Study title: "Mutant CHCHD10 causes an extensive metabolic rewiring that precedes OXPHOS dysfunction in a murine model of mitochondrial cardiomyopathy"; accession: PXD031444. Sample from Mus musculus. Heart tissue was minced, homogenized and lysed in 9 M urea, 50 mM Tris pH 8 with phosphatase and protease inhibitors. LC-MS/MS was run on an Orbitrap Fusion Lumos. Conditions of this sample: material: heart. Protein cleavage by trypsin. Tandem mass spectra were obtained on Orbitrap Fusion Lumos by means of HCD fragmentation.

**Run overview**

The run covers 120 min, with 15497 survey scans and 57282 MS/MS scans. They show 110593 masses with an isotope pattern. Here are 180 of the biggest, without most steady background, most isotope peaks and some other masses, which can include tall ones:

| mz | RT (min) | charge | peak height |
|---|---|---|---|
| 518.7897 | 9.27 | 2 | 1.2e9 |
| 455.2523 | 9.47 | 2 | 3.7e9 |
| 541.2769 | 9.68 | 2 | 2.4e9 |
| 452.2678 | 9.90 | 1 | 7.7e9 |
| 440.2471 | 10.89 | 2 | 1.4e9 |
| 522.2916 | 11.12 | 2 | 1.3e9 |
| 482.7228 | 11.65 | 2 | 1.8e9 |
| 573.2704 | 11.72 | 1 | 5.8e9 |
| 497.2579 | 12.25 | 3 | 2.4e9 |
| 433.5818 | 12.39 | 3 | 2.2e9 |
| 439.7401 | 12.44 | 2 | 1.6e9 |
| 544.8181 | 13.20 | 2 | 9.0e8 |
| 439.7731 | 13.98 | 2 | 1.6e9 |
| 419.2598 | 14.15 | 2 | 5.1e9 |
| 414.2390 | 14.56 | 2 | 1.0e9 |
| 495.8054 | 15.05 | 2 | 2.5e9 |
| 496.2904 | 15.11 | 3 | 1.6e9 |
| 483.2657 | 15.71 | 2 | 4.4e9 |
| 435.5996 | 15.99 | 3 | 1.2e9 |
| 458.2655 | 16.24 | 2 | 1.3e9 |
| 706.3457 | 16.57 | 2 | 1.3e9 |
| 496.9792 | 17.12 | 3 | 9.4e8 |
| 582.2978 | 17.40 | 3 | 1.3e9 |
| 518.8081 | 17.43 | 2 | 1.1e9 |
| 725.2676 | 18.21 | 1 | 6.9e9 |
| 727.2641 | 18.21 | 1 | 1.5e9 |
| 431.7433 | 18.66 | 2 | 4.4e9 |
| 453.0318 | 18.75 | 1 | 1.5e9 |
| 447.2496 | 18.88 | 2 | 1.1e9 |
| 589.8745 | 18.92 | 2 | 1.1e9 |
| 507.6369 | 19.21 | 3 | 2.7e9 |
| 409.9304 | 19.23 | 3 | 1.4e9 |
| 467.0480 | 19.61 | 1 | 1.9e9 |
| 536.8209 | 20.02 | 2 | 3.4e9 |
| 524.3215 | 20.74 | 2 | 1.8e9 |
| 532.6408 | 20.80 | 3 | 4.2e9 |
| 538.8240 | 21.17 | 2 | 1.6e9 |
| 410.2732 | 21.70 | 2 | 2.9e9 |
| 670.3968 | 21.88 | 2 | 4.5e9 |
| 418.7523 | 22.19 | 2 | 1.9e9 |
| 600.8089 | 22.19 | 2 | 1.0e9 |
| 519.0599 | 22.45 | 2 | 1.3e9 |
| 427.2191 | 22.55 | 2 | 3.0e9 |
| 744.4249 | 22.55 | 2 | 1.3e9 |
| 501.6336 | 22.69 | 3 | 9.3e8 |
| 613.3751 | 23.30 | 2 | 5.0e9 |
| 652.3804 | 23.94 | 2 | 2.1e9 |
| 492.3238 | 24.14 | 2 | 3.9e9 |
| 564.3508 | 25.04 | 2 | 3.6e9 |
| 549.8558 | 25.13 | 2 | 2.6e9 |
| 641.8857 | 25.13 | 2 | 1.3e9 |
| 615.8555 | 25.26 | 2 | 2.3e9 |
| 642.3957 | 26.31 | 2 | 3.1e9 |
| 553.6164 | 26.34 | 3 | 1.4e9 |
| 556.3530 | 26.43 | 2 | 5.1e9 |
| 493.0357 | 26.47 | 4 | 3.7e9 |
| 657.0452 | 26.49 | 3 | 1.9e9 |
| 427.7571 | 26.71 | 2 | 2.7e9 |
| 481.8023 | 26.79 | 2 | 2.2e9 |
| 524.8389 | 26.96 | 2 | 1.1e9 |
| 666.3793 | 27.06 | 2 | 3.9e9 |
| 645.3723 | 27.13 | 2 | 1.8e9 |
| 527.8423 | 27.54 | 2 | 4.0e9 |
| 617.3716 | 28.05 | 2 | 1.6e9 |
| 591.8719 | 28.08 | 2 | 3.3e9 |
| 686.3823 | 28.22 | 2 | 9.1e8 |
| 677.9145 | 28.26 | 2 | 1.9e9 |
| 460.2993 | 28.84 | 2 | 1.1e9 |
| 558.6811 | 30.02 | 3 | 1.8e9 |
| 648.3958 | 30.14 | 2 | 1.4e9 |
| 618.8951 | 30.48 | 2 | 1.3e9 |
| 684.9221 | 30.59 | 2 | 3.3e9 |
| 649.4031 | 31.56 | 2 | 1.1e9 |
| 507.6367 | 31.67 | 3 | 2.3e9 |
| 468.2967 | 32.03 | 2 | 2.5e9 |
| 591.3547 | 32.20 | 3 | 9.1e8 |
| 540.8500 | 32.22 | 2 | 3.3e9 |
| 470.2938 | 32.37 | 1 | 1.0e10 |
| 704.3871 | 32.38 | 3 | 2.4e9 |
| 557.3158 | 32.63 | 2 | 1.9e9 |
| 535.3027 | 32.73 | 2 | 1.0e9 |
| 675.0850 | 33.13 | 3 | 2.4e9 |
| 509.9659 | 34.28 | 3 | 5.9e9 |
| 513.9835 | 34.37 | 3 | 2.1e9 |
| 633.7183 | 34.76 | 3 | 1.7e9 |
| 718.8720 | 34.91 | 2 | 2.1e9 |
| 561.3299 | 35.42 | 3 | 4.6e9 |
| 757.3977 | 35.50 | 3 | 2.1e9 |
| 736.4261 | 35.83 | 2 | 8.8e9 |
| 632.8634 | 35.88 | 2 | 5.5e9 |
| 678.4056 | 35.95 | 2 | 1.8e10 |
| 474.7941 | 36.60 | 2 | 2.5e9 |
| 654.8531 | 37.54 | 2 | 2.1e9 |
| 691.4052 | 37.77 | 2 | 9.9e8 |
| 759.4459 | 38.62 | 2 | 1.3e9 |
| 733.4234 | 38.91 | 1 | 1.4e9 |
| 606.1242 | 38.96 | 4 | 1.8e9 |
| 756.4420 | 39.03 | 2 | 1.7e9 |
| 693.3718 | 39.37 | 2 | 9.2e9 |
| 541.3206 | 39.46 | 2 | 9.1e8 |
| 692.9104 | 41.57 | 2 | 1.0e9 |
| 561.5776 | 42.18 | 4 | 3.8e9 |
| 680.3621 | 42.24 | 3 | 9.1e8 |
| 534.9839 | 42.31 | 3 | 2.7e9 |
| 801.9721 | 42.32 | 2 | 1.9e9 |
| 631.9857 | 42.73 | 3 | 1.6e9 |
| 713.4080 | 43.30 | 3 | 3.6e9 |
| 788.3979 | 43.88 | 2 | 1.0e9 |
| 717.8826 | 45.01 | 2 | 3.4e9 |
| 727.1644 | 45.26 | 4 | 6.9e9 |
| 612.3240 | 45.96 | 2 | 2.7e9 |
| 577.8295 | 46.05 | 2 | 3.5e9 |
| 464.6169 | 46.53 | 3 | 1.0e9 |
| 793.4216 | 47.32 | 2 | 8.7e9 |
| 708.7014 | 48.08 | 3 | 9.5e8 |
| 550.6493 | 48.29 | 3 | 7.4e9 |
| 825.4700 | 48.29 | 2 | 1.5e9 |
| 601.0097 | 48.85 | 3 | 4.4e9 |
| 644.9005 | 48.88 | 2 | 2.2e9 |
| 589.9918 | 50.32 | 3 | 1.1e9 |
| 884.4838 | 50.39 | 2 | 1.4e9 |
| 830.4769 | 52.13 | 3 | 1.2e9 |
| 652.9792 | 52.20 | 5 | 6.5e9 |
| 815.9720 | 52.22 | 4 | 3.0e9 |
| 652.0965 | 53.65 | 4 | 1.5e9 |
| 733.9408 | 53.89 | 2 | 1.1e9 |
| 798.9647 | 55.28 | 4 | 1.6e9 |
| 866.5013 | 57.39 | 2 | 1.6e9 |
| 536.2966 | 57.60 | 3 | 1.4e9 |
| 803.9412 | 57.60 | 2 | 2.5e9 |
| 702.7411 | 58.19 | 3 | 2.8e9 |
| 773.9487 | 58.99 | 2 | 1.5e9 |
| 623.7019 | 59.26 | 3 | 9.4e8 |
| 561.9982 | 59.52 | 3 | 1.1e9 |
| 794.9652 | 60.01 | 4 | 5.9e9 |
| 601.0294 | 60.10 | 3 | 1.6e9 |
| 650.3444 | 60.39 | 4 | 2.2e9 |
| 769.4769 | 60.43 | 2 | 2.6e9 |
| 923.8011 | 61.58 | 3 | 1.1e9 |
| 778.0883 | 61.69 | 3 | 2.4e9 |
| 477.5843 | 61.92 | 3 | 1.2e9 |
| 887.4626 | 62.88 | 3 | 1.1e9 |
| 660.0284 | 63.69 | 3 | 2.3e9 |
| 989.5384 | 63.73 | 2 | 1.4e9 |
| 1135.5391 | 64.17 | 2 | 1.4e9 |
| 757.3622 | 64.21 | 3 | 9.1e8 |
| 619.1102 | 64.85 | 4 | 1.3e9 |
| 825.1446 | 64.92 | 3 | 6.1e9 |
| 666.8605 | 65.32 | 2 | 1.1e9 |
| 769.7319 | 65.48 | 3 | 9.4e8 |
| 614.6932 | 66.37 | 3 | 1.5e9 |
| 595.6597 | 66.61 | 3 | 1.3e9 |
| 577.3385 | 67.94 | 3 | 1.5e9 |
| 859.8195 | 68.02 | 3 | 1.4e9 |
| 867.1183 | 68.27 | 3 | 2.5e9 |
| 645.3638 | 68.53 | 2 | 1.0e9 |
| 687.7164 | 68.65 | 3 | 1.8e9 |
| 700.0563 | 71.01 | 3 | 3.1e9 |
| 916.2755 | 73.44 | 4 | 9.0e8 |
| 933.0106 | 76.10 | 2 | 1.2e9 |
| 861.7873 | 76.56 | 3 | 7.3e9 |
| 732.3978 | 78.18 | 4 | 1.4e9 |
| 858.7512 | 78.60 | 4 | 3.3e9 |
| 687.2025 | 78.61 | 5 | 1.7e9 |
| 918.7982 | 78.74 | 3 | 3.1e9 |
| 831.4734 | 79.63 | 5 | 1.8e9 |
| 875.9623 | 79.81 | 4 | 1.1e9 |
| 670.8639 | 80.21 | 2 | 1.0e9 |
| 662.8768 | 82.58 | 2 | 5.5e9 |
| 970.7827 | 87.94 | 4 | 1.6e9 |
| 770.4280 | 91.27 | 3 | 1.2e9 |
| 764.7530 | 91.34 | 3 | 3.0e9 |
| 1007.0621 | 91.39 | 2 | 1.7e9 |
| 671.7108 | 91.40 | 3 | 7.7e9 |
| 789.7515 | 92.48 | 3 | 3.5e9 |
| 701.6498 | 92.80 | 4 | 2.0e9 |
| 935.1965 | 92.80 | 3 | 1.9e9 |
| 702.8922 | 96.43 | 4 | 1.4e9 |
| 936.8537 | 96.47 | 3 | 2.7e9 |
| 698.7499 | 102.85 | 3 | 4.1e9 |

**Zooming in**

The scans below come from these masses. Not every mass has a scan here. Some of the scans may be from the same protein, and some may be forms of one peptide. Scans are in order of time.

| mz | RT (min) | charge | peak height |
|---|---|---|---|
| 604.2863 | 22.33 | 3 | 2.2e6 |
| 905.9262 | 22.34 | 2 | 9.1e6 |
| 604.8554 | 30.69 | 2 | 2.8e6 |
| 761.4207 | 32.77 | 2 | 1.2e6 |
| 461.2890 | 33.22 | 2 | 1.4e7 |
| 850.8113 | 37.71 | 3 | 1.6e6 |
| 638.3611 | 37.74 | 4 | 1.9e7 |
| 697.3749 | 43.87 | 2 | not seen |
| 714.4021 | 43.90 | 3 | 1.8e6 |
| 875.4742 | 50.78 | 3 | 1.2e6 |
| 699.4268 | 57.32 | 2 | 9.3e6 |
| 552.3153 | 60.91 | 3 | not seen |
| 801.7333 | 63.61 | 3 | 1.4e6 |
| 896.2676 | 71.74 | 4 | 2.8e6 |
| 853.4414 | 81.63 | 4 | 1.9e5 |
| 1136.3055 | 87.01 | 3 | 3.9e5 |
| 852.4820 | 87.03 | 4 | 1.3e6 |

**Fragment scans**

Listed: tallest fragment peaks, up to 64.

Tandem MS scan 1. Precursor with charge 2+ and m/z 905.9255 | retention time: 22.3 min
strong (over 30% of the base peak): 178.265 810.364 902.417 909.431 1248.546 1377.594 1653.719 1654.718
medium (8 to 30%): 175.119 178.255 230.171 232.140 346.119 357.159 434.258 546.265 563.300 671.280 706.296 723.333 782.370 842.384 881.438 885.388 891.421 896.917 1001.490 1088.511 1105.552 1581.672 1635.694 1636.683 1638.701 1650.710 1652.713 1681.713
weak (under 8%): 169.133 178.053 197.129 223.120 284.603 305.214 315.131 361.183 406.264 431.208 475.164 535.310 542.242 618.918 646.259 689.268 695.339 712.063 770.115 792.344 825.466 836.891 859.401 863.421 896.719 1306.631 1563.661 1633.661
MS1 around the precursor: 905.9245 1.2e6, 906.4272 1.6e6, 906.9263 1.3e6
Interpreted peaks: y1+ +R = 175.119 | y2+ +G = 232.140 | y3+ +E = 361.183 | y5+ +GQ = 546.265 | y6+ +C[+57.0215] = 706.296 | y8+ +PV = 902.417 | y9+ +V = 1001.490 | y10+ +S = 1088.511 | y11+ +C[+57.0215] = 1248.546 | y12+ +E = 1377.594 | b1+ +[+304.2071]-E = 434.258 | b2+ +E = 563.300 | b3+ +C[+57.0215] = 723.333 | b4+ +S = 810.364 | b5+ +V = 909.431 | b7+ +PV = 1105.552 | y6-NH3+ = 689.268 | y8-NH3+ = 885.388 | b5-H2O+ = 891.421 | a1+ = 406.264 | a2+ = 535.310 | a3+ = 695.339 | a4+ = 782.370 | a5+ = 881.438 | parent-H2O++ = 896.917 | int VP-CO = 169.133 | int VP = 197.129 | int GQE = 315.131 | int C[+57.0215]GQ = 346.119 | int PVC[+57.0215] = 357.159 | int C[+57.0215]GQE = 475.164 | int PVC[+57.0215]GQ = 542.242 | int PVC[+57.0215]GQE = 671.280 | intact tag = 305.214
ID: [+304.2071]-EEC[+57.0215]SVPVC[+57.0215]GQEGR
Assignment confidence: 0.99
Protein: Prothrombin (F2, P19221)

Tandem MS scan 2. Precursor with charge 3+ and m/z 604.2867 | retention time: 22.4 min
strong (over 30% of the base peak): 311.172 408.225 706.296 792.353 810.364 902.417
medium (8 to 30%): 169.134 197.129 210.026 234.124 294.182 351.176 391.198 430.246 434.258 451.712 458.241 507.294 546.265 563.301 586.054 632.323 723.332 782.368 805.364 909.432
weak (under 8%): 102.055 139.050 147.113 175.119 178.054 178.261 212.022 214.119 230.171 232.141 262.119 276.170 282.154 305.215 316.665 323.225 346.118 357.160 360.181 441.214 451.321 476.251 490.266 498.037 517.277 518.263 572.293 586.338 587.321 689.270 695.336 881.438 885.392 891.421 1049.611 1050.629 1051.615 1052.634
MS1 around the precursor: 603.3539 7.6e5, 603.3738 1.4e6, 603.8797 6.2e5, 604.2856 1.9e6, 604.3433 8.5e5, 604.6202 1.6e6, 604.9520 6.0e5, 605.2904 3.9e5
Same neutral mass as scan 1, at another charge and at about the same time. The peaks in common include that scan's b3+, b4+, b5+, y1+, y2+, y5+, y6+ and y8+.
Interpreted peaks: y1+ +R = 175.119 | y2+ +G = 232.141 | y5+ +GQE = 546.265 | y6+ +C[+57.0215] = 706.296 | y7+ +V = 805.364 | y8+ +P = 902.417 | y8++ = 451.712 | b1+ +[+304.2071]-E = 434.258 | b2+ +E = 563.301 | b3+ +C[+57.0215] = 723.332 | b4+ +S = 810.364 | b5+ +V = 909.432 | y6-NH3+ = 689.270 | y8-NH3+ = 885.392 | b4-H2O+ = 792.353 | b5-H2O+ = 891.421 | a3+ = 695.336 | a4+ = 782.368 | a5+ = 881.438 | int VP-CO = 169.134 | int VP = 197.129 | int C[+57.0215]GQ = 346.118 | int PVC[+57.0215] = 357.160 | imm(E) = 102.055 | intact tag = 305.215
ID: [+304.2071]-EEC[+57.0215]SVPVC[+57.0215]GQEGR
Assignment confidence: 0.99
Protein: Prothrombin (F2, P19221)

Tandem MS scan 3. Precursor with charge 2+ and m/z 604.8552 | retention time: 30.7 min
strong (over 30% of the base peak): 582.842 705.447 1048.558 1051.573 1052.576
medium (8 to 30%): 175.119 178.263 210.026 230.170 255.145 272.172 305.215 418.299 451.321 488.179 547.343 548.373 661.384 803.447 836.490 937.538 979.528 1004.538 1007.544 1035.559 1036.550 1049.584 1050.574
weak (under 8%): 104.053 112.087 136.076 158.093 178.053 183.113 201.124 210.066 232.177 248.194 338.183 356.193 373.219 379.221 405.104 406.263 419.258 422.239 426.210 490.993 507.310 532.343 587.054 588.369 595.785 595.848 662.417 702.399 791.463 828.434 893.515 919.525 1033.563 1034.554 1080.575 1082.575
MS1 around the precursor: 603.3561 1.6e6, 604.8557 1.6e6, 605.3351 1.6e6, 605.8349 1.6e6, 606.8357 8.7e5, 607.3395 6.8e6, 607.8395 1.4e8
Interpreted peaks: y1+ +R = 175.119 | y2+ +P = 272.172 | y3+ +T = 373.219 | y6+ +VVM = 702.399 | y7+ +T = 803.447 | b1+ +[+304.2071]-T = 406.263 | b2+ +T = 507.310 | b4+ +VV = 705.447 | b5+ +M = 836.490 | b6+ +T = 937.538 | y1-NH3+ = 158.093 | y2-NH3+ = 255.145 | y3-NH3+ = 356.193 | b3-H2O+ = 588.369 | b6-H2O+ = 919.525 | parent-H2O++ = 595.848 | imm(M) = 104.053 | imm(R-NH3) = 112.087 | intact tag = 305.215
ID: [+304.2071]-TTVVMTPR
Assignment confidence: 0.99
Protein: Prothrombin (F2, P19221)

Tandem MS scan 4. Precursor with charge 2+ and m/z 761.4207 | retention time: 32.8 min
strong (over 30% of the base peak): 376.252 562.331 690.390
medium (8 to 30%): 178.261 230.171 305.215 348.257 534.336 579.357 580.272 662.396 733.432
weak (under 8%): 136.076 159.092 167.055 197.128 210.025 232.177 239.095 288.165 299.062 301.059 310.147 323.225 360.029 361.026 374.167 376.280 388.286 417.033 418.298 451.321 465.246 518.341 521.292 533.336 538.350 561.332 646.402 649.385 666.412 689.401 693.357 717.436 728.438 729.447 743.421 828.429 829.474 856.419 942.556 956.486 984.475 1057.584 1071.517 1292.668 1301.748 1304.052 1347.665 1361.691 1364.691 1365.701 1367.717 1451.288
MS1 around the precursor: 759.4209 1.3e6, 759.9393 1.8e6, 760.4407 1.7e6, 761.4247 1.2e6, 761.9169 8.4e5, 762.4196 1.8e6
Interpreted peaks: y1+ +K[+304.2071] = 451.321 | y2+ +S = 538.350 | y3+ +Q = 666.412 | y4+ +Y = 829.474 | y5+ +I = 942.556 | y6+ +D = 1057.584 | b1+ +[+304.2071]-C[+57.0215] = 465.246 | b2+ +D = 580.272 | b3+ +I = 693.357 | b4+ +Y = 856.419 | b5+ +Q = 984.475 | b6+ +S = 1071.517 | y3-NH3+ = 649.385 | a4+ = 828.429 | a5+ = 956.486 | imm(Y) = 136.076 | intact tag = 305.215
ID: [+304.2071]-C[+57.0215]DIYQSK[+304.2071]
Assignment confidence: 0.90
Protein: Angiotensin-converting enzyme (Ace, P09470)

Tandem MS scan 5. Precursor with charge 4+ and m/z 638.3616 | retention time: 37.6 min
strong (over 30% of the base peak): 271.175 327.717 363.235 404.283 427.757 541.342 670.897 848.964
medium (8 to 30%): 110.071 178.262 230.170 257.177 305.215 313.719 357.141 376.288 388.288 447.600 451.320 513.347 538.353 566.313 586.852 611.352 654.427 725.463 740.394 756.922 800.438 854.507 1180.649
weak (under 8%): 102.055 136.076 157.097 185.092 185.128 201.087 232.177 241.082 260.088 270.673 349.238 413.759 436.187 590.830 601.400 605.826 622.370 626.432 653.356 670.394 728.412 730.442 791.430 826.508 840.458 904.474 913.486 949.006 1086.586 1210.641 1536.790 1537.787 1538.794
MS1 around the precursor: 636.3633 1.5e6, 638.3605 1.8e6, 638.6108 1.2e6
Interpreted peaks: y1+ +K[+304.2071] = 451.320 | y2+ +C[+57.0215] = 611.352 | y3+ +E = 740.394 | y4++ +K[+304.2071] = 586.852 | y5++ +A = 622.370 | y6++ +P = 670.897 | y6+++ = 447.600 | y7++ +D = 728.412 | y8++ +G = 756.922 | y9++ +S = 800.438 | y10++ +P = 848.964 | y10+++ = 566.313 | y11++ +E = 913.486 | y12++ +A = 949.006 | b1+ +[+304.2071]-V = 404.283 | b2+ +H = 541.342 | b2++ = 271.175 | b3+ +L = 654.427 | b3++ = 327.717 | b4+ +A = 725.463 | b4++ = 363.235 | b5+ +E = 854.507 | b5++ = 427.757 | b9+ = 1210.641 | b9++ = 605.826 | y9-H2O++ = 791.430 | y10-NH3++ = 840.458 | y11-H2O++ = 904.474 | a1+ = 376.288 | a2+ = 513.347 | a3+ = 626.432 | a5+ = 826.508 | int PS-CO = 157.097 | int PS = 185.092 | int LA = 185.128 | int AE = 201.087 | int SGD = 260.088 | int PSGD = 357.141 | int PAK[+304.2071] = 601.400 | int PAK[+304.2071]E = 730.442 | imm(E) = 102.055 | imm(H) = 110.071 | intact tag = 305.215
ID: [+304.2071]-VHLAEPSGDPAK[+304.2071]EC[+57.0215]K[+304.2071]
Assignment confidence: 0.99
Protein: 14 kDa phosphohistidine phosphatase (Phpt1, Q9DAK9)

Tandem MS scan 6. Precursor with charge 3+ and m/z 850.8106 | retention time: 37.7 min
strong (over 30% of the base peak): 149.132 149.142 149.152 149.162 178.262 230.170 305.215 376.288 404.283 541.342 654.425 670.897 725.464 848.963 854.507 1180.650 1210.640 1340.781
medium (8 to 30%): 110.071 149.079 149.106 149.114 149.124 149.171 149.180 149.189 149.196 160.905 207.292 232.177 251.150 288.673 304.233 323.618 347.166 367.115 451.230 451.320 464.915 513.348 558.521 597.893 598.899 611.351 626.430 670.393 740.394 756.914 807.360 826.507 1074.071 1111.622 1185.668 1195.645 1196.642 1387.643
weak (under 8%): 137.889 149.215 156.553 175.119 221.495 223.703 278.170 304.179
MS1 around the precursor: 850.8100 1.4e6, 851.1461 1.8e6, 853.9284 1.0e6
The same neutral mass as scan 5, in a different charge state and at about the same time. The peaks in common include scan 5's b5+, b9+, y1+, y2+, y3+, y6++, y8++ and y10++.
Interpreted peaks: y1+ +K[+304.2071] = 451.320 | y2+ +C[+57.0215] = 611.351 | y3+ +E = 740.394 | y6+ +PAK[+304.2071] = 1340.781 | y6++ = 670.897 | y8++ +GD = 756.914 | y10++ +PS = 848.963 | y14++ = 1074.071 | b1+ +[+304.2071]-V = 404.283 | b2+ +H = 541.342 | b3+ +L = 654.425 | b4+ +A = 725.464 | b5+ +E = 854.507 | b9+ = 1210.640 | a1+ = 376.288 | a2+ = 513.348 | a3+ = 626.430 | a5+ = 826.507 | int HL = 251.150 | int HLAE = 451.230 | imm(H) = 110.071 | intact tag = 305.215
ID: [+304.2071]-VHLAEPSGDPAK[+304.2071]EC[+57.0215]K[+304.2071]
Assignment confidence: 0.99
Protein: 14 kDa phosphohistidine phosphatase (Phpt1, Q9DAK9)

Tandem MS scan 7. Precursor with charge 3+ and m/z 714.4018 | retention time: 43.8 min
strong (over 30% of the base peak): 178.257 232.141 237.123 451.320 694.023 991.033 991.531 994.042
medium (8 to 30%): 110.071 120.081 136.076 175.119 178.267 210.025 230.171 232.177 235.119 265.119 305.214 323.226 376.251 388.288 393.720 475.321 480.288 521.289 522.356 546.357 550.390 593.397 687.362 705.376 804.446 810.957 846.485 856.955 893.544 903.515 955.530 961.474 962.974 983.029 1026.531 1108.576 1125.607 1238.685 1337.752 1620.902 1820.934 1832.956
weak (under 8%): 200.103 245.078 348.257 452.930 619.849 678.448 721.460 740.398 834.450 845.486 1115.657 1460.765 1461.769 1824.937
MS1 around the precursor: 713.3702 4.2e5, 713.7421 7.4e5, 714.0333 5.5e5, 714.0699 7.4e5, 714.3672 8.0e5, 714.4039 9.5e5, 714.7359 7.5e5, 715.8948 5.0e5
Interpreted peaks: y1+ +R = 175.119 | y2+ +G = 232.141 | y6+ = 1026.531 | y7+ +V = 1125.607 | y8+ +I = 1238.685 | y8++ = 619.849 | y9+ +V = 1337.752 | y12+ +PSV = 1620.902 | y12++ = 810.957 | b2+ +[+304.2071]-SE = 521.289 | b4+ +PS = 705.376 | b5+ +V = 804.446 | b6+ +V = 903.515 | b8+ +IV = 1115.657 | b12++ = 955.530 | y7-NH3+ = 1108.576 | b4-H2O+ = 687.362 | intact tag = 305.214
ID: [+304.2071]-SEPSVVIVSC[+57.0215]K[+304.2071]DGR
Assignment confidence: 0.99
Protein: Striated muscle-specific serine/threonine-protein kinase (Speg, Q62407)

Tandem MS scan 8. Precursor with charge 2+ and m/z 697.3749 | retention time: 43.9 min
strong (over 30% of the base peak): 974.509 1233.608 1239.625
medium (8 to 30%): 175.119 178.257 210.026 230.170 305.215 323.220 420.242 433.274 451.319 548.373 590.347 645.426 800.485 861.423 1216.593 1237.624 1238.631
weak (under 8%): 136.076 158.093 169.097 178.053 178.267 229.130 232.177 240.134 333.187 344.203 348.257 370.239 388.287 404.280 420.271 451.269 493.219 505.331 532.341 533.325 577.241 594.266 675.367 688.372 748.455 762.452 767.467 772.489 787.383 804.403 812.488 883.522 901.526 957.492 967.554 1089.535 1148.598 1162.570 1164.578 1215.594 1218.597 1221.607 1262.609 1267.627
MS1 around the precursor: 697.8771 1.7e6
Interpreted peaks: y1+ +R = 175.119 | y3+ +SA = 333.187 | y4+ +C[+57.0215] = 493.219 | y5+ +T = 594.266 | y7+ +PL = 804.403 | y8+ +G = 861.423 | y9+ +L = 974.509 | b1+ +[+304.2071]-D = 420.242 | b2+ +L = 533.325 | b3+ +G = 590.347 | b5+ +PL = 800.485 | b6+ +T = 901.526 | b8+ +C[+57.0215]S = 1148.598 | y1-NH3+ = 158.093 | y2-NH3+ = 229.130 | y5-NH3+ = 577.241 | y7-NH3+ = 787.383 | b6-H2O+ = 883.522 | a2+ = 505.331 | a5+ = 772.489 | parent-H2O++ = 688.372 | intact tag = 305.215
ID: [+304.2071]-DLGPLTC[+57.0215]SAR
Assignment confidence: 0.99
Protein: Striated muscle-specific serine/threonine-protein kinase (Speg, Q62407)

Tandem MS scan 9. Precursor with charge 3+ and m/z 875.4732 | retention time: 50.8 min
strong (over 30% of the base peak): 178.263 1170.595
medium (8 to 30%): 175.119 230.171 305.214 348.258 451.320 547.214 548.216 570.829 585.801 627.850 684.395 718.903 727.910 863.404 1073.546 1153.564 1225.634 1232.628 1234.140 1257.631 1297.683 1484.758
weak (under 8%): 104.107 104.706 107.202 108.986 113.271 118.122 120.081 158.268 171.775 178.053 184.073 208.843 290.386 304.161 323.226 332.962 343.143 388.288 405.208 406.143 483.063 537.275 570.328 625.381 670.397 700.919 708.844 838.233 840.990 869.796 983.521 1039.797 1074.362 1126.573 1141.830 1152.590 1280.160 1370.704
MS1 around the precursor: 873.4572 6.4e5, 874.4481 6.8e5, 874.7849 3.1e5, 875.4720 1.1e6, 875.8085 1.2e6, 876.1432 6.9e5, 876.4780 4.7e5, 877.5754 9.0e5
Interpreted peaks: y1+ +R = 175.119 | y2+ +E = 304.161 | y3+ +T = 405.208 | y7+ = 863.404 | y9+ +PL = 1073.546 | y9++ = 537.275 | y10+ +P = 1170.595 | y10++ = 585.801 | y11+ +S = 1257.631 | y12+ +L = 1370.704 | y13+ +N = 1484.758 | b6++ = 570.829 | b7++ +N = 627.850 | b8++ +L = 684.395 | b9++ +S = 727.910 | b18++ = 1225.634 | y10-H2O+ = 1152.590 | y10-NH3+ = 1153.564 | b9-H2O++ = 718.903 | parent-NH3+++ = 869.796 | intact tag = 305.214
ID: [+304.2071]-SGGSK[+304.2071]DNLSPPLGQC[+57.0215]LTER
Assignment confidence: 0.99
Protein: Prothrombin (F2, P19221)

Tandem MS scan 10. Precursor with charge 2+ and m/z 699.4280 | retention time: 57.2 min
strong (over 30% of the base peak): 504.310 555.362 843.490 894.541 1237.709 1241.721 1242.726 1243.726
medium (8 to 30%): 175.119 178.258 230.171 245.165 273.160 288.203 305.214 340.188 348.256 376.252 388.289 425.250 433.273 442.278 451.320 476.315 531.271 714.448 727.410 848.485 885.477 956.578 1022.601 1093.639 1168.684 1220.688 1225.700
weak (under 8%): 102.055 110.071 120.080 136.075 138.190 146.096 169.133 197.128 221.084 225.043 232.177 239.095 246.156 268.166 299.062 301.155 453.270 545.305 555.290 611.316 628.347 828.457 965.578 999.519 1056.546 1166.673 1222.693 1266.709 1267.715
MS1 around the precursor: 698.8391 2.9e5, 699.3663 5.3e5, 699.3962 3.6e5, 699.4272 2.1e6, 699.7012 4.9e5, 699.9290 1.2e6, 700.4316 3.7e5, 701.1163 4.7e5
Interpreted peaks: y1+ +R = 175.119 | y2+ +A = 246.156 | y4+ +PV = 442.278 | y5+ +I = 555.362 | y8+ +PLE = 894.541 | y9+ +A = 965.578 | y10+ +G = 1022.601 | b1+ +[+304.2071]-A = 376.252 | b2+ +G = 433.273 | b3+ +A = 504.310 | b5+ +PL = 714.448 | b6+ +E = 843.490 | b7+ +I = 956.578 | y4-NH3+ = 425.250 | a1+ = 348.256 | a3+ = 476.315 | int PVA = 268.166 | int PLE = 340.188 | int PLEI = 453.270 | imm(E) = 102.055 | intact tag = 305.214
ID: [+304.2071]-AGAPLEIPVAR
Assignment confidence: 0.99
Protein: Striated muscle-specific serine/threonine-protein kinase (Speg, Q62407)

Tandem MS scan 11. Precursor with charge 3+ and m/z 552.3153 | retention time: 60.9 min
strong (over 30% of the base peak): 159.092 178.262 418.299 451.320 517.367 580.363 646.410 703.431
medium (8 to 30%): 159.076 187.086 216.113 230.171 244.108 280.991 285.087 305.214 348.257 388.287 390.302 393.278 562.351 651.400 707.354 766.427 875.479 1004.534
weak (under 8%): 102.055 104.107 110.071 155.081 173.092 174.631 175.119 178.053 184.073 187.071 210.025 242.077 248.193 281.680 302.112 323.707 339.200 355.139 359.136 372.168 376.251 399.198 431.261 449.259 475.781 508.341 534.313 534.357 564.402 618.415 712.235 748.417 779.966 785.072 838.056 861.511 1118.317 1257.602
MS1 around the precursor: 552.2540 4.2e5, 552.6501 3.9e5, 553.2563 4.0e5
Interpreted peaks: y1+ +K[+304.2071] = 451.320 | y2+ +E = 580.363 | y3+ +A = 651.400 | y4+ +D = 766.427 | b1+ +[+304.2071]-I = 418.299 | b2+ +V = 517.367 | b3+ +E = 646.410 | b4+ +G = 703.431 | b6+ +WD = 1004.534 | y2-H2O+ = 562.351 | y2-H2O++ = 281.680 | y4-H2O+ = 748.417 | a1+ = 390.302 | a3+ = 618.415 | int EG-CO = 159.076 | int EG = 187.071 | int GW-CO = 216.113 | int GW = 244.108 | int WD = 302.112 | int GWD = 359.136 | imm(E) = 102.055 | imm(W) = 159.092 | intact tag = 305.214
ID: [+304.2071]-IVEGWDAEK[+304.2071]
Assignment confidence: 0.99
Protein: Prothrombin (F2, P19221)

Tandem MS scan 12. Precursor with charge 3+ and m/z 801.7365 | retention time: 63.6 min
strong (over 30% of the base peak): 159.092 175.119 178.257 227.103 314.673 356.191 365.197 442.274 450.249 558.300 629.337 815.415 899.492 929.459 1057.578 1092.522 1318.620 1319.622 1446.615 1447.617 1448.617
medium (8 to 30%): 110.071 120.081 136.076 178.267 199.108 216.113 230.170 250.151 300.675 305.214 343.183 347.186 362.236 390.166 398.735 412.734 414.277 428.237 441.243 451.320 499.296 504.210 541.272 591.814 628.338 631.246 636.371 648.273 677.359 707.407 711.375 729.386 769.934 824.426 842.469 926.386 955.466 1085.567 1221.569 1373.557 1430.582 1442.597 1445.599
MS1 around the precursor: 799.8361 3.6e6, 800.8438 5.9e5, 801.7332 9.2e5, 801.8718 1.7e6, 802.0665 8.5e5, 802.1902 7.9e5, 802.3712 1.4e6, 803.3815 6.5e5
Interpreted peaks: y1+ +R = 175.119 | y5+ = 558.300 | y6+ +A = 629.337 | y7+ +W = 815.415 | y8+ +N = 929.459 | y9+ +Y = 1092.522 | y10+ +E = 1221.569 | y11+ +P = 1318.620 | b1+ +[+304.2071]-H = 442.274 | b2+ +G = 499.296 | b2++ = 250.151 | b3+ +E = 628.338 | b3++ = 314.673 | b4+ +T = 729.386 | b4++ = 365.197 | b5+ +L = 842.469 | b6+ +G = 899.492 | b6++ = 450.249 | b7+ +W = 1085.567 | b8++ +P = 591.814 | y5-NH3+ = 541.272 | b4-H2O+ = 711.375 | b4-H2O++ = 356.191 | b5-H2O++ = 412.734 | b6-H2O++ = 441.243 | a1+ = 414.277 | a7+ = 1057.578 | int PE-CO = 199.108 | int PE = 227.103 | int PEY = 390.166 | int PEYN = 504.210 | imm(H) = 110.071 | imm(Y) = 136.076 | imm(W) = 159.092 | intact tag = 305.214 | y11+ isotope = 1319.622
ID: [+304.2071]-HGETLGWPEYNWAPNTAR
Assignment confidence: 0.99
Protein: Angiotensin-converting enzyme (Ace, P09470)

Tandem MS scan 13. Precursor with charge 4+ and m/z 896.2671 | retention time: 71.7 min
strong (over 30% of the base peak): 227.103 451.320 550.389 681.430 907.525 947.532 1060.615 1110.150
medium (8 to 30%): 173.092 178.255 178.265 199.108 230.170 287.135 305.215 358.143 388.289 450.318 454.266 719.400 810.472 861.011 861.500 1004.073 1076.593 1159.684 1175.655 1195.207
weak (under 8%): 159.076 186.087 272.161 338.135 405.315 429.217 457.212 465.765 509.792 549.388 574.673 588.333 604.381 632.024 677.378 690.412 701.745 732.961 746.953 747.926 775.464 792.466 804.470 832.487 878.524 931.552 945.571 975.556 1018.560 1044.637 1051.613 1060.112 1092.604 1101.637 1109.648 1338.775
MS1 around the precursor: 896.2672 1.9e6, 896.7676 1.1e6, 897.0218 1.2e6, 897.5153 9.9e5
Interpreted peaks: y1+ +K[+304.2071] = 451.320 | y2+ +V = 550.389 | y3+ +M = 681.430 | y4+ +E = 810.472 | y5+ +P = 907.525 | y5++ = 454.266 | y7+ +GQ = 1092.604 | b2+ +TA = 173.092 | b3+ +N = 287.135 | b7+ = 1076.593 | b8+ +V = 1175.655 | b8++ = 588.333 | b10++ +NK[+304.2071] = 861.500 | b10+++ = 574.673 | b12+++ +GD = 632.024 | b13++ +I = 1004.073 | b14++ +L = 1060.615 | b15++ +V = 1110.150 | b16++ +V = 1159.684 | b17++ +A = 1195.207 | y4-H2O+ = 792.466 | y6-NH3+ = 1018.560 | b6-NH3++ = 465.765 | b14-H2O++ = 1051.613 | b15-NH3++ = 1101.637 | int TG = 159.076 | int AN = 186.087 | int PE-CO = 199.108 | int PE = 227.103 | int VAT = 272.161 | int PEM = 358.143 | int PEMV = 457.212 | int DK[+304.2071]E = 677.378 | int NK[+304.2071]GD = 719.400 | int NLDK[+304.2071] = 775.464 | intact tag = 305.215
ID: TANLDK[+304.2071]EVNK[+304.2071]GDILVVATGQPEMVK[+304.2071]
Assignment confidence: 0.99
Protein: C-1-tetrahydrofolate synthase, cytoplasmic (Mthfd1, Q922D8)

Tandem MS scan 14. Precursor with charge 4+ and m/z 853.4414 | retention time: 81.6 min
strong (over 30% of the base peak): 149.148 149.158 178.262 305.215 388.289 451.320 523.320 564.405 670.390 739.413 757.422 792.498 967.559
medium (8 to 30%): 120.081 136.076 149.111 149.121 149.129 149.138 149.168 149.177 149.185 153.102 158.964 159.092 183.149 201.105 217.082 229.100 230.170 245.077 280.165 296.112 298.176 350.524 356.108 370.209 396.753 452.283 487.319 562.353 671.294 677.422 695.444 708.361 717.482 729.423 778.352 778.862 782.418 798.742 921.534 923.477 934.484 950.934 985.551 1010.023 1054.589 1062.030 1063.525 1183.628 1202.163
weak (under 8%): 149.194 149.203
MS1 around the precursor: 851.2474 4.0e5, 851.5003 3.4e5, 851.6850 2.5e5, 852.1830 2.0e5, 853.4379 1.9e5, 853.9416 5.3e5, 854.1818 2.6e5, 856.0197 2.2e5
Interpreted peaks: y1+ +K[+304.2071] = 451.320 | y2+ +L = 564.405 | y3+ +M = 695.444 | y4+ +P = 792.498 | y4++ = 396.753 | y5+ +E = 921.534 | y6++ +K[+304.2071] = 677.422 | b1+ +[+304.2071]-F = 452.283 | b2+ +A = 523.320 | b3+ +F = 670.390 | b4+ +S = 757.422 | b6+ +PL = 967.559 | b7+ +S = 1054.589 | b8+ +E = 1183.628 | b4-H2O+ = 739.413 | a4+ = 729.423 | int PM-CO = 201.105 | int SE = 217.082 | int PM = 229.100 | int ED = 245.077 | int SPL-H2O = 280.165 | int SPL = 298.176 | int K[+304.2071]E = 562.353 | imm(F) = 120.081 | intact tag = 305.215
ID: [+304.2071]-FAFSPLSEEDEEDEQK[+304.2071]EPMLK[+304.2071]
Assignment confidence: 0.99
Protein: Transmembrane protein 87A (Tmem87a, Q8BXN9)

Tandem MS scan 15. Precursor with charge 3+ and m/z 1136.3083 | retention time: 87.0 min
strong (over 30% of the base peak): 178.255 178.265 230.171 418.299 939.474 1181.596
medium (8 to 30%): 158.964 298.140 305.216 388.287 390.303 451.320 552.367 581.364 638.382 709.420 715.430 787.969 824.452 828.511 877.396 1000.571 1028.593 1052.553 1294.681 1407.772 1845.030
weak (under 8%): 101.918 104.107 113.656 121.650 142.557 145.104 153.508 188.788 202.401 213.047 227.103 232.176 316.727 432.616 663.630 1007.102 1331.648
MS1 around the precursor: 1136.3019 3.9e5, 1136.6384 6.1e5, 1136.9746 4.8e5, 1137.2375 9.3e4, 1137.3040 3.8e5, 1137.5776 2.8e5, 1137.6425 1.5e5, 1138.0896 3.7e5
Interpreted peaks: y1+ +K[+304.2071] = 451.320 | y2+ +T = 552.367 | y3+ +Y = 715.430 | y4+ +I = 828.511 | y6+ +AE = 1028.593 | y8++ +NK[+304.2071] = 787.969 | y12++ = 1000.571 | b1+ +[+304.2071]-I = 418.299 | b2+ +Y = 581.364 | b3+ +G = 638.382 | b4+ +A = 709.420 | b5+ +D = 824.452 | b6+ +D = 939.474 | b7+ +I = 1052.553 | b8+ +E = 1181.596 | b9+ +L = 1294.681 | b10+ +L = 1407.772 | a1+ = 390.303 | int PE = 227.103 | int PEA = 298.140 | intact tag = 305.216
ID: [+304.2071]-IYGADDIELLPEAQNK[+304.2071]AEIYTK[+304.2071]
Assignment confidence: 0.99
Protein: C-1-tetrahydrofolate synthase, cytoplasmic (Mthfd1, Q922D8)

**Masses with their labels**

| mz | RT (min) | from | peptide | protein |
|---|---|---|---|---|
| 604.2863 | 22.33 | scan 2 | [+304.2071]-EEC[+57.0215]SVPVC[+57.0215]GQEGR | F2 |
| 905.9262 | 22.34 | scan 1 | [+304.2071]-EEC[+57.0215]SVPVC[+57.0215]GQEGR | F2 |
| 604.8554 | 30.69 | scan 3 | [+304.2071]-TTVVMTPR | F2 |
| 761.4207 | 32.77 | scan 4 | [+304.2071]-C[+57.0215]DIYQSK[+304.2071] | Ace |
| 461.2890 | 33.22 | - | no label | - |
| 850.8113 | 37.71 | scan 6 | [+304.2071]-VHLAEPSGDPAK[+304.2071]EC[+57.0215]K[+304.2071] | Phpt1 |
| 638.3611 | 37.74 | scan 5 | [+304.2071]-VHLAEPSGDPAK[+304.2071]EC[+57.0215]K[+304.2071] | Phpt1 |
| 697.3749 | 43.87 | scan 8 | [+304.2071]-DLGPLTC[+57.0215]SAR | Speg |
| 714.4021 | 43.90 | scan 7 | [+304.2071]-SEPSVVIVSC[+57.0215]K[+304.2071]DGR | Speg |
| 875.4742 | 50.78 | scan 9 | [+304.2071]-SGGSK[+304.2071]DNLSPPLGQC[+57.0215]LTER | F2 |
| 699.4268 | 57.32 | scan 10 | [+304.2071]-AGAPLEIPVAR | Speg |
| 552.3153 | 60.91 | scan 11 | [+304.2071]-IVEGWDAEK[+304.2071] | F2 |
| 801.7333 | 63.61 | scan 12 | [+304.2071]-HGETLGWPEYNWAPNTAR | Ace |
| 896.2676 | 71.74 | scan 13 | TANLDK[+304.2071]EVNK[+304.2071]GDILVVATGQPEMVK[+304.2071] | Mthfd1 |
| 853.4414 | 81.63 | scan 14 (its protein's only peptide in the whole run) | [+304.2071]-FAFSPLSEEDEEDEQK[+304.2071]EPMLK[+304.2071] | Tmem87a (rests on one peptide) |
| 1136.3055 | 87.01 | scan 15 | [+304.2071]-IYGADDIELLPEAQNK[+304.2071]AEIYTK[+304.2071] | Mthfd1 |
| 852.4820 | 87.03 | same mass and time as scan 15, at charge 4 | [+304.2071]-IYGADDIELLPEAQNK[+304.2071]AEIYTK[+304.2071] | Mthfd1 |

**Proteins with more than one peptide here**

- Scans 1, 2, 3, 9 and 11: 4 peptides of Prothrombin (F2, P19221). These scans cover residues 180-219 and 361-369 of its 618 residues.
- Scans 4 and 12: 2 peptides of Angiotensin-converting enzyme (Ace, P09470). These scans cover residues 1160-1166 and 1220-1237 of its 1312 residues.
- Scans 7, 8 and 10: 3 peptides of Striated muscle-specific serine/threonine-protein kinase (Speg, Q62407). These scans cover residues 1463-1472, 2150-2160 and 2629-2642 of its 3262 residues.
- Scans 13 and 15: 2 peptides of C-1-tetrahydrofolate synthase, cytoplasmic (Mthfd1, Q922D8). These scans cover residues 199-223 and 833-854 of its 935 residues.